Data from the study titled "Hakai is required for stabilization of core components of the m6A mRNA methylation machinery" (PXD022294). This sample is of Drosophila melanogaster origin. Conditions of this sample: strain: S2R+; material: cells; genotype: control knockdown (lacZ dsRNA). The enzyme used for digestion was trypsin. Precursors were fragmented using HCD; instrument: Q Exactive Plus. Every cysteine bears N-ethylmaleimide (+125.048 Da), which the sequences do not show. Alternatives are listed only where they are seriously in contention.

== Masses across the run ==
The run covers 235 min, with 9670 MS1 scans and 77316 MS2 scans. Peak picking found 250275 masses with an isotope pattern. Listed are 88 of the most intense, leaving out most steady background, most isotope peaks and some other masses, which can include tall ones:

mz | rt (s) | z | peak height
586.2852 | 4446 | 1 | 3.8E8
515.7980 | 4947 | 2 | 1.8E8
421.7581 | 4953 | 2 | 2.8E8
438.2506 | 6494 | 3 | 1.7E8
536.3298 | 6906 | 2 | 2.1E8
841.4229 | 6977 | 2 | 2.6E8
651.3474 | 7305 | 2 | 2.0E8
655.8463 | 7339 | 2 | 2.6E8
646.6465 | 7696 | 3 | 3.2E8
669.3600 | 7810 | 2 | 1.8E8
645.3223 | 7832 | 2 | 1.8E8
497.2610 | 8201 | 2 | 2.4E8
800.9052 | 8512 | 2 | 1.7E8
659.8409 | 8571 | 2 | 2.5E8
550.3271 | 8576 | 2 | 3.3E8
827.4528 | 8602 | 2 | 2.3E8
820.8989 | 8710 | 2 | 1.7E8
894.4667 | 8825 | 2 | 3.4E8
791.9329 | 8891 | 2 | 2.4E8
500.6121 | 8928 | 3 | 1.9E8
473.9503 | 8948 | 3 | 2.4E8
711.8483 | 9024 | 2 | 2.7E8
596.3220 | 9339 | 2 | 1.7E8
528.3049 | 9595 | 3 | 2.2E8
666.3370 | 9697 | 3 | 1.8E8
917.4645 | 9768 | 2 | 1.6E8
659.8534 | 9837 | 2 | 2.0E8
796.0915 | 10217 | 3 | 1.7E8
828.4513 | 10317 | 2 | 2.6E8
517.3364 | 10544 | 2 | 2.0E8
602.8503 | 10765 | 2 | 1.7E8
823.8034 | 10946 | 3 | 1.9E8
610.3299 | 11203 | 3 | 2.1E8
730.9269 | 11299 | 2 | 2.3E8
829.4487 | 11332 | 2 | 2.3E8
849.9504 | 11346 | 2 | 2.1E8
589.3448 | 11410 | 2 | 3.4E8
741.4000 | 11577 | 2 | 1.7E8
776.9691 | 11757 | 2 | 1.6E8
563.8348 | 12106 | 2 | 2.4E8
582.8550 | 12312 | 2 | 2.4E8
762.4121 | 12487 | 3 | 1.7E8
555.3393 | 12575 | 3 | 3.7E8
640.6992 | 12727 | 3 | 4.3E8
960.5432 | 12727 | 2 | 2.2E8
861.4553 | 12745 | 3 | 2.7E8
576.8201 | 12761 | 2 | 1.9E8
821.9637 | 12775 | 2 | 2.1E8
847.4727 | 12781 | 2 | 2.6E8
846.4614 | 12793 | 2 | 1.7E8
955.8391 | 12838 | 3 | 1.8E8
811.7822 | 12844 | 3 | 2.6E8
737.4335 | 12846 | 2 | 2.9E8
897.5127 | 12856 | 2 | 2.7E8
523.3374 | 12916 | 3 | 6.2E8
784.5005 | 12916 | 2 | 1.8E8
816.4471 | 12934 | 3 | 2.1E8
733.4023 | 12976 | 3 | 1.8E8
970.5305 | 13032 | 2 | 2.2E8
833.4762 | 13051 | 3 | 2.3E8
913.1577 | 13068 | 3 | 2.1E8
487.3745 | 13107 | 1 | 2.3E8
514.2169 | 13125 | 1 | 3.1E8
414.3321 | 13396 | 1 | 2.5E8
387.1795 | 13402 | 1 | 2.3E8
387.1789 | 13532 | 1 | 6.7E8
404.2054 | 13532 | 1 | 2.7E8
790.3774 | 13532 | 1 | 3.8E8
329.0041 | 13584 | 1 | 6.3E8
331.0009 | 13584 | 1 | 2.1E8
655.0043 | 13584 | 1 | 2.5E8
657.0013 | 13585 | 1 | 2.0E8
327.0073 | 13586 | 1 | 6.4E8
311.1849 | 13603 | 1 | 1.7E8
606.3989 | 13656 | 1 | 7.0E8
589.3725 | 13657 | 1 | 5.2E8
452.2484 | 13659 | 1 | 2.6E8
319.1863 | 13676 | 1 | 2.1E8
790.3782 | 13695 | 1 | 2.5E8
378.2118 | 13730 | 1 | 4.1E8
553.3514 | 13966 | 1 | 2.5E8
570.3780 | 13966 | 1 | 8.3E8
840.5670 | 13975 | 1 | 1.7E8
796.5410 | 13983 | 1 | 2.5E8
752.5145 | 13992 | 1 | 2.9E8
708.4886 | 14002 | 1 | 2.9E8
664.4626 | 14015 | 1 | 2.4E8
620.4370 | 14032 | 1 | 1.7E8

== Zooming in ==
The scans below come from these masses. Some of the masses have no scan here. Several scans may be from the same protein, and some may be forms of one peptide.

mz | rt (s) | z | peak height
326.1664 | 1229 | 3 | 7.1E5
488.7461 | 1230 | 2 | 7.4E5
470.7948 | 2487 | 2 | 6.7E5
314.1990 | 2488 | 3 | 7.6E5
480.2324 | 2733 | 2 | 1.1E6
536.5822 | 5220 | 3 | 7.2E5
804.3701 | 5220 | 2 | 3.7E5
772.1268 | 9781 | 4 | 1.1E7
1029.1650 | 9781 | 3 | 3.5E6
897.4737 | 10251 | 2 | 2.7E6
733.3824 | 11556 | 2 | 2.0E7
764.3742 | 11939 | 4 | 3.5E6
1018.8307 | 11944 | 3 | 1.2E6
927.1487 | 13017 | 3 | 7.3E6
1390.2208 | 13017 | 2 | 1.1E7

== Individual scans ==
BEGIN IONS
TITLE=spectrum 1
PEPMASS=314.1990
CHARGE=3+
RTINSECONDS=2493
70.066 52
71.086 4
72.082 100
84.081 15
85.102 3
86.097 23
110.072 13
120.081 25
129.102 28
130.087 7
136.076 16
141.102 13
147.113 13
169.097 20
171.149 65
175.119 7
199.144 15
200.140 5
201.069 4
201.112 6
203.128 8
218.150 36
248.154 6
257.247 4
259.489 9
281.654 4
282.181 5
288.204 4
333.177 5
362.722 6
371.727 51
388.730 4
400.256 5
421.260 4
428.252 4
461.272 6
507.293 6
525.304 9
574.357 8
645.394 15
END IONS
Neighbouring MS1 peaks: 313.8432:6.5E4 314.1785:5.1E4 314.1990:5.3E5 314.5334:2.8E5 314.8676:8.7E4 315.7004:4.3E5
Peak assignments:
70.07 immonium P
72.08 immonium V
84.08 immonium K-NH3
86.10 immonium L/I
129.10 y1-H2O
130.09 y1-NH3
141.10 int(PA-CO)
147.11 y1
169.10 int(PA)
171.15 a2
199.14 b2
200.14 y2-H2O
218.15 y2
248.15 y7+++
282.18 int(PAI)
333.18 y3
362.72 y7-H2O++
371.73 y7++
421.26 y8++
428.25 int(AIKD)
461.27 y4
525.30 int(PAIKD)
574.36 y5
645.39 y6
Best hit: VVPAIKDAK [confident]
From: FI04003p (CG1371-RA, B9EQR0)

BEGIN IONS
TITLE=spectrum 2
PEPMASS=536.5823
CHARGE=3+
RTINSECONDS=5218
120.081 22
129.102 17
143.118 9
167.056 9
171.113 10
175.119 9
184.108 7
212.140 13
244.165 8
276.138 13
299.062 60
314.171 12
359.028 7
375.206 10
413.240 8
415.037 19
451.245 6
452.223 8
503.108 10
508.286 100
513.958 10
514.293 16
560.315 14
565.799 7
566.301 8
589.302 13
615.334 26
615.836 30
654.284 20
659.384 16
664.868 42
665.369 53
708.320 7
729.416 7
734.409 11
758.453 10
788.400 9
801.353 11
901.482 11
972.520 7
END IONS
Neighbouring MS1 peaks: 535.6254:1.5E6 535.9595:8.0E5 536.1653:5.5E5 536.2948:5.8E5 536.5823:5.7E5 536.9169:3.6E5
Peak assignments:
120.08 immonium F
175.12 y1
452.22 y3
654.28 y5
708.32 b6
801.35 y6
Best hit: AEKESYVFSDYNR [fairly confident]
From: FI04003p (CG1371-RA, B9EQR0)

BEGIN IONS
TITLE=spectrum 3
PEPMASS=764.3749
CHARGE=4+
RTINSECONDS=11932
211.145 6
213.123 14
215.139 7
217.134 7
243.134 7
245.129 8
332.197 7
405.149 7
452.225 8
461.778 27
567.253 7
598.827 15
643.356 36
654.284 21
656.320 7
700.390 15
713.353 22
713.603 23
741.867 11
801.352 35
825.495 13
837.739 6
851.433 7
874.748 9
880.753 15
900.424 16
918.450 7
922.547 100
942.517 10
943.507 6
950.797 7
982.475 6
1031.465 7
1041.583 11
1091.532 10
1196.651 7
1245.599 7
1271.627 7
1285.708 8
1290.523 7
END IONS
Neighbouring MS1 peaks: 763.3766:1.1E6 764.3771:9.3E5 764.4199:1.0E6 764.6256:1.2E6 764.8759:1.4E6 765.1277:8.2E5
Compared with scan 2, this peptide measures about 1446.75 Da heavier. The peaks in common include scan 2's y3, y5 and y6.
Peak assignments:
332.20 int(LAF)
452.23 y3
567.25 y4
654.28 y5
713.35 y24++++
713.60 y24++++ isotope
801.35 y6
837.74 y21+++
880.75 y22+++
900.42 y7
918.45 y23+++
950.80 y24+++
982.48 y16++
1091.53 b10
Best hit: FGPIEESLAFDLKAEKESYVFSDYNR [fairly confident]
From: FI04003p (CG1371-RA, B9EQR0)

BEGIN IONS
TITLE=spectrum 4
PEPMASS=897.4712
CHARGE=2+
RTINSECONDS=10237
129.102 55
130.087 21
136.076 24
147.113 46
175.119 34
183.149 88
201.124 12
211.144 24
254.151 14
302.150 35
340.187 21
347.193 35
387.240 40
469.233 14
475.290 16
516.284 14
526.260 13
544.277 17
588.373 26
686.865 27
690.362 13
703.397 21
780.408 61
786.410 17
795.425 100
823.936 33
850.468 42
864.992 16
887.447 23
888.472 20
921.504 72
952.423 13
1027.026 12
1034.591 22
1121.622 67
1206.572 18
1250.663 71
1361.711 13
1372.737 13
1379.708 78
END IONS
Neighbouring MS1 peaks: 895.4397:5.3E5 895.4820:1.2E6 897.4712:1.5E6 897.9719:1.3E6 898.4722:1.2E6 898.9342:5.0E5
Peak assignments:
129.10 y1-H2O
130.09 y1-NH3
147.11 y1
183.15 int(PI-CO)
201.12 int(SL)
211.14 int(PI)
302.15 b3
340.19 int(PIE)
347.19 y3
469.23 int(PIEE)
475.29 y4
516.28 a5
544.28 b5
588.37 y5
690.36 y12++
703.40 y6
795.43 y14++
823.94 y15++
850.47 y7
888.47 parent-H2O++
921.50 y8
1034.59 y9
1121.62 y10
1206.57 b11
1250.66 y11
1379.71 y12
Best hit: FGPIEESLAFDLKAEK [confident]
From: FI04003p (CG1371-RA, B9EQR0)

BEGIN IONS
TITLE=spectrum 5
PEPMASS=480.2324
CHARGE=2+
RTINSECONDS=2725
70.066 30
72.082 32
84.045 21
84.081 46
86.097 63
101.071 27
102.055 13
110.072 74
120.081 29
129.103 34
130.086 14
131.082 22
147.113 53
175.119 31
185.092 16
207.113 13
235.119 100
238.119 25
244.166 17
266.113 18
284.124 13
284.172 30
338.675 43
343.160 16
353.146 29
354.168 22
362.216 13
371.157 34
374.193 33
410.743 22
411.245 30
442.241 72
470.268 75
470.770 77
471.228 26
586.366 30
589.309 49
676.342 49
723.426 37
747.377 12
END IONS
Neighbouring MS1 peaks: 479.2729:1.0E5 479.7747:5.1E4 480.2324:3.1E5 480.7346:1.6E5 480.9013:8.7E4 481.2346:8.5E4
Peak assignments:
84.05 a1
84.08 immonium K-NH3
101.07 immonium Q
110.07 immonium H
120.08 immonium F
129.10 y1-H2O
130.09 y1-NH3
147.11 y1
185.09 a2
266.11 b3-H2O
284.12 b3
284.17 y2
338.68 y6++
343.16 a4
353.15 b4-H2O
371.16 b4
374.19 y7++
442.24 y4
471.23 parent-H2O++
589.31 y5
676.34 y6
747.38 y7
Best hit: [Gln->pyro-Glu]-QTASFSAHK [confident]
From: FI04003p (CG1371-RA, B9EQR0)

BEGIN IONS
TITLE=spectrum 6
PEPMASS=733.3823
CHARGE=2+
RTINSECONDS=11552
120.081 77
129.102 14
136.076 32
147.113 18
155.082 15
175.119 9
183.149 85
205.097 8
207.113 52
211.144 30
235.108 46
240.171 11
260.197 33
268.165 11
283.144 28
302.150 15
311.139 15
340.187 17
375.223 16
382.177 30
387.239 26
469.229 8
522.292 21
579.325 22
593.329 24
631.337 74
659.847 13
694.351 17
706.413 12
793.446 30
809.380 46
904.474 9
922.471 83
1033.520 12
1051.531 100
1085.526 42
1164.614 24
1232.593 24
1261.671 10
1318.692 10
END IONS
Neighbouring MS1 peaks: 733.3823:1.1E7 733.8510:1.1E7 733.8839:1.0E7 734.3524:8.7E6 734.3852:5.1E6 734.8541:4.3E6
Compared with scan 4, the neutral mass is about 328.18 Da lighter. Shared peaks include scan 4's b3 and y1. Shifted by that mass: scan 4's y5 to 260.20 (y2 here), y6 to 375.22 (y3 here), y7 to 522.29 (y4 here), y8 to 593.33 (y5 here), y9 to 706.41 (y6 here).
Peak assignments:
120.08 immonium F
129.10 y1-H2O
147.11 y1
155.08 int(GP)
183.15 int(PI-CO)
205.10 b2
211.14 int(PI)
260.20 y2
268.17 int(GPI)
302.15 b3
340.19 int(PIE)
375.22 y3
469.23 int(PIEE)
522.29 y4
593.33 y5
631.34 y11++
659.85 y12++
706.41 y6
793.45 y7
904.47 y8-H2O
1033.52 y9-H2O
1051.53 y9
1164.61 y10
1261.67 y11
1318.69 y12
Best hit: FGPIEESLAFDLK [confident]
From: FI04003p (CG1371-RA, B9EQR0)
Apparently also in the isolation window: AYFYLDDSGIFR (2+), giving y1 175.12, b2 235.11, b3 382.18, y5 579.33, y6 694.35, y7 809.38, y9 1085.53, y10 1232.59

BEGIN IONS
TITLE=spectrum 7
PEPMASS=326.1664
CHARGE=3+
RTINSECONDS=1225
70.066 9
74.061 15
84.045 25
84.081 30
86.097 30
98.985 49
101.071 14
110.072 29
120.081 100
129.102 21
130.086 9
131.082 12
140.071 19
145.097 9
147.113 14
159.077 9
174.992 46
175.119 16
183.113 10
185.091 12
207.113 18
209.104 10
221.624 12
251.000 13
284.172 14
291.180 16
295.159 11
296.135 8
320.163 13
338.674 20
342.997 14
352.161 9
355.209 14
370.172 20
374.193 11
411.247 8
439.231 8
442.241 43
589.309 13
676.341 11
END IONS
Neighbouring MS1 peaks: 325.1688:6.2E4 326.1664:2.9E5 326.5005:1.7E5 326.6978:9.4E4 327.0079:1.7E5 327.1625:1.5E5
Against scan 5, this peptide measures about 17.03 Da heavier. Shared peaks include scan 5's y1, y2, y4, y5, y6, y6++ and y7++.
Peak assignments:
74.06 y1++
84.05 immonium Q-NH3
84.08 immonium K-NH3
101.07 a1
110.07 immonium H
120.08 immonium F
129.10 y1-H2O
130.09 y1-NH3
131.08 int(AS-CO)
147.11 y1
159.08 int(AS)
209.10 int(AH)
221.62 y4++
284.17 y2
295.16 y5++
296.14 int(SAH)
320.16 parent-H2O+++
338.67 y6++
355.21 y3
370.17 b4-H2O
374.19 y7++
442.24 y4
589.31 y5
676.34 y6
Best hit: QTASFSAHK [confident]
From: FI04003p (CG1371-RA, B9EQR0)

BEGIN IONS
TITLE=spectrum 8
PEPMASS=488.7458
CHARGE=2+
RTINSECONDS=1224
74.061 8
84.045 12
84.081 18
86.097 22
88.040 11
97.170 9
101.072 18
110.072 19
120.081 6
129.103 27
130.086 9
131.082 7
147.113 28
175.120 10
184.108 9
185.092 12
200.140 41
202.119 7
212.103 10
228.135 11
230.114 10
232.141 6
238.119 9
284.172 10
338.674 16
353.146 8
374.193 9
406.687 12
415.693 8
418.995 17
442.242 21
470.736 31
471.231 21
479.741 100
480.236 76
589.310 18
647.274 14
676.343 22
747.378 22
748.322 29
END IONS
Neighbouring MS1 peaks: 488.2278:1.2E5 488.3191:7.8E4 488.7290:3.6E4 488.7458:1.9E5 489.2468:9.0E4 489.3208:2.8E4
The same neutral mass as scan 7, at another charge and at about the same time. Recurring here: scan 7's y1, y2, y4, y5, y6, y6++ and y7++.
Peak assignments:
74.06 immonium T
84.05 immonium Q-NH3
84.08 immonium K-NH3
101.07 a1
110.07 immonium H
120.08 immonium F
129.10 y1-H2O
130.09 y1-NH3
147.11 y1
202.12 a2
212.10 b2-H2O
230.11 b2
284.17 y2
338.67 y6++
374.19 y7++
406.69 b8-H2O++
415.69 b8++
442.24 y4
479.74 parent-H2O++
480.24 parent-NH3++
589.31 y5
676.34 y6
747.38 y7
Best hit: QTASFSAHK [confident]
From: FI04003p (CG1371-RA, B9EQR0)

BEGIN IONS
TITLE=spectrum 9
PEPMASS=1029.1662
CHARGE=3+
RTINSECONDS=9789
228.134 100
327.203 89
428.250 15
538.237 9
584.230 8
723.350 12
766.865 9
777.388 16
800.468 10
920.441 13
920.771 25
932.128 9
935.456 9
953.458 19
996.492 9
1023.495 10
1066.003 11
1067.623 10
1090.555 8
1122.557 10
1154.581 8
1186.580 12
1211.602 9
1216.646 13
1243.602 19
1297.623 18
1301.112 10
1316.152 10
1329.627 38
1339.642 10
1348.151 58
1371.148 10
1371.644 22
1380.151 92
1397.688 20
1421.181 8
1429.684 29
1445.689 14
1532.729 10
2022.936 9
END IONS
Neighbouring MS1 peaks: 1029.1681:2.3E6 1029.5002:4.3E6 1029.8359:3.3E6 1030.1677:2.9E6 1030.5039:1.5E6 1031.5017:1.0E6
Peak assignments:
228.13 b2
327.20 b3
428.25 b4
538.24 y4
723.35 y11++
766.87 y12++
777.39 b15++
920.44 y24+++
920.77 y24+++ isotope
935.46 y15++
953.46 y7-NH3
1023.50 parent-NH3+++
1066.00 y17++
1090.56 y18-CH4SO++
1122.56 y18++
1154.58 y20-CH4SO++
1186.58 y20++
1211.60 y21-CH4SO++
1243.60 y21++
1297.62 y23-CH4SO++
1301.11 y22++
1329.63 y23++
1348.15 y24-CH4SO++
1371.15 y24-H2O++
1371.64 y24-NH3++
1380.15 y24++
1397.69 y25-CH4SO++
1421.18 y25-NH3++
1429.68 y25++
1445.69 y11
1532.73 y12
Best hit: NLVTGDNGAINFHSLSPSQYYLRPM[Oxidation]M[Oxidation]K [fairly confident]
From: FI04003p (CG1371-RA, B9EQR0)

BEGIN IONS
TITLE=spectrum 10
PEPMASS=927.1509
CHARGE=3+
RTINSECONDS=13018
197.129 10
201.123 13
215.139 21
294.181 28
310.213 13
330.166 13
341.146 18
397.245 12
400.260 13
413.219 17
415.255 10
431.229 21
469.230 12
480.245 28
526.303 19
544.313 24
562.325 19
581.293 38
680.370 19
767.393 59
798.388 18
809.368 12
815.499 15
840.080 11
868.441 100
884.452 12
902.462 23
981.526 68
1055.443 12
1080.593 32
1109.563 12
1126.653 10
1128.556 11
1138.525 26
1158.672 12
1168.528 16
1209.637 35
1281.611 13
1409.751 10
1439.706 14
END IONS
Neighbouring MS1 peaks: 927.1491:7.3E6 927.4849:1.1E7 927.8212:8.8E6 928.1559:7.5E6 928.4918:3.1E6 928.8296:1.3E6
Peak assignments:
197.13 b2-H2O
201.12 int(LS)
215.14 b2
294.18 y2
310.21 b3-H2O
330.17 int(LES)
341.15 int(PDQ)
397.25 b4-H2O
415.26 b4
469.23 int(PELE)
480.25 y4
544.31 b5-H2O
562.33 b5
581.29 y5
767.39 y7
868.44 y8
884.45 b8-H2O
902.46 b8
981.53 y9
1080.59 y10
1109.56 y20++
1128.56 b10
1209.64 y11
1409.75 y13
1439.71 b13-H2O
Best hit: ITLSFPDQPELESLEVLTSVTGEFK [confident]
From: FI04003p (CG1371-RA, B9EQR0)

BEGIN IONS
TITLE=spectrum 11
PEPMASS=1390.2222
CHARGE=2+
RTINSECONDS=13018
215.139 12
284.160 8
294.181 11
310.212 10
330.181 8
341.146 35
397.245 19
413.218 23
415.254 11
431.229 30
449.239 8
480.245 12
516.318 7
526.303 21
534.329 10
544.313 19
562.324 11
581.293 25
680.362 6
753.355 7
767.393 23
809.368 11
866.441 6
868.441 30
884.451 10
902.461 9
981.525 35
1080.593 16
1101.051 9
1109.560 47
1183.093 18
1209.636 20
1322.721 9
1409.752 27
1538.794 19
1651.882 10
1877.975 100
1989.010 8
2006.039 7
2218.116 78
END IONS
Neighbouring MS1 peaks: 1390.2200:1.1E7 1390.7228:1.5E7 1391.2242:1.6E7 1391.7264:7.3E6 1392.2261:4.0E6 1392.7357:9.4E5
Same neutral mass as scan 10, in a different charge state and at about the same time. Shared peaks include that scan's y5, y7, y8, y9, y10, y11, y13 and y20++.
Peak assignments:
215.14 b2
294.18 y2
310.21 b3-H2O
341.15 int(PDQ)
397.25 b4-H2O
415.25 b4
449.24 int(TLSF)
480.25 y4
534.33 a5
544.31 b5-H2O
562.32 b5
581.29 y5
680.36 y6
767.39 y7
868.44 y8
884.45 b8-H2O
902.46 b8
981.53 y9
1080.59 y10
1101.05 y20-NH3++
1109.56 y20++
1183.09 y21++
1209.64 y11
1322.72 y12
1409.75 y13
1538.79 y14
1651.88 y15
1877.98 y17
1989.01 y18-NH3
2006.04 y18
2218.12 y20
Best hit: ITLSFPDQPELESLEVLTSVTGEFK [confident]
From: FI04003p (CG1371-RA, B9EQR0)

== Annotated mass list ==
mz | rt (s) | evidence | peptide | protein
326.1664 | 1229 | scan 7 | QTASFSAHK | FI04003p (B9EQR0)
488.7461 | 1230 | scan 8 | QTASFSAHK | FI04003p (B9EQR0)
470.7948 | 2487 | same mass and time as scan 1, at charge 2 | VVPAIKDAK | FI04003p (B9EQR0)
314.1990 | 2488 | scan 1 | VVPAIKDAK | FI04003p (B9EQR0)
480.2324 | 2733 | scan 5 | [Gln->pyro-Glu]-QTASFSAHK | FI04003p (B9EQR0)
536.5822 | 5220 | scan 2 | AEKESYVFSDYNR | FI04003p (B9EQR0)
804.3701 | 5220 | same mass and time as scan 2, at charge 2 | AEKESYVFSDYNR | FI04003p (B9EQR0)
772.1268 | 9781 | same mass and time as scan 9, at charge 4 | NLVTGDNGAINFHSLSPSQYYLRPM[Oxidation]M[Oxidation]K | FI04003p (B9EQR0)
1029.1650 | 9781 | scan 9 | NLVTGDNGAINFHSLSPSQYYLRPM[Oxidation]M[Oxidation]K | FI04003p (B9EQR0)
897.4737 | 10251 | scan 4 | FGPIEESLAFDLKAEK | FI04003p (B9EQR0)
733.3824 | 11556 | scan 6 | FGPIEESLAFDLK | FI04003p (B9EQR0)
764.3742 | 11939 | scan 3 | FGPIEESLAFDLKAEKESYVFSDYNR | FI04003p (B9EQR0)
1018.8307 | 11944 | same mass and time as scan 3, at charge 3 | FGPIEESLAFDLKAEKESYVFSDYNR | FI04003p (B9EQR0)
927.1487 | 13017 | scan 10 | ITLSFPDQPELESLEVLTSVTGEFK | FI04003p (B9EQR0)
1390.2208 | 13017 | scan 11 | ITLSFPDQPELESLEVLTSVTGEFK | FI04003p (B9EQR0)

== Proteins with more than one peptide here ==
- Scans 1, 2, 3, 4, 5, 6, 7, 8, 9, 10 and 11: 8 peptides of FI04003p (CG1371-RA, B9EQR0). These scans cover residues 758-826 and 858-884 of its 1200 residues.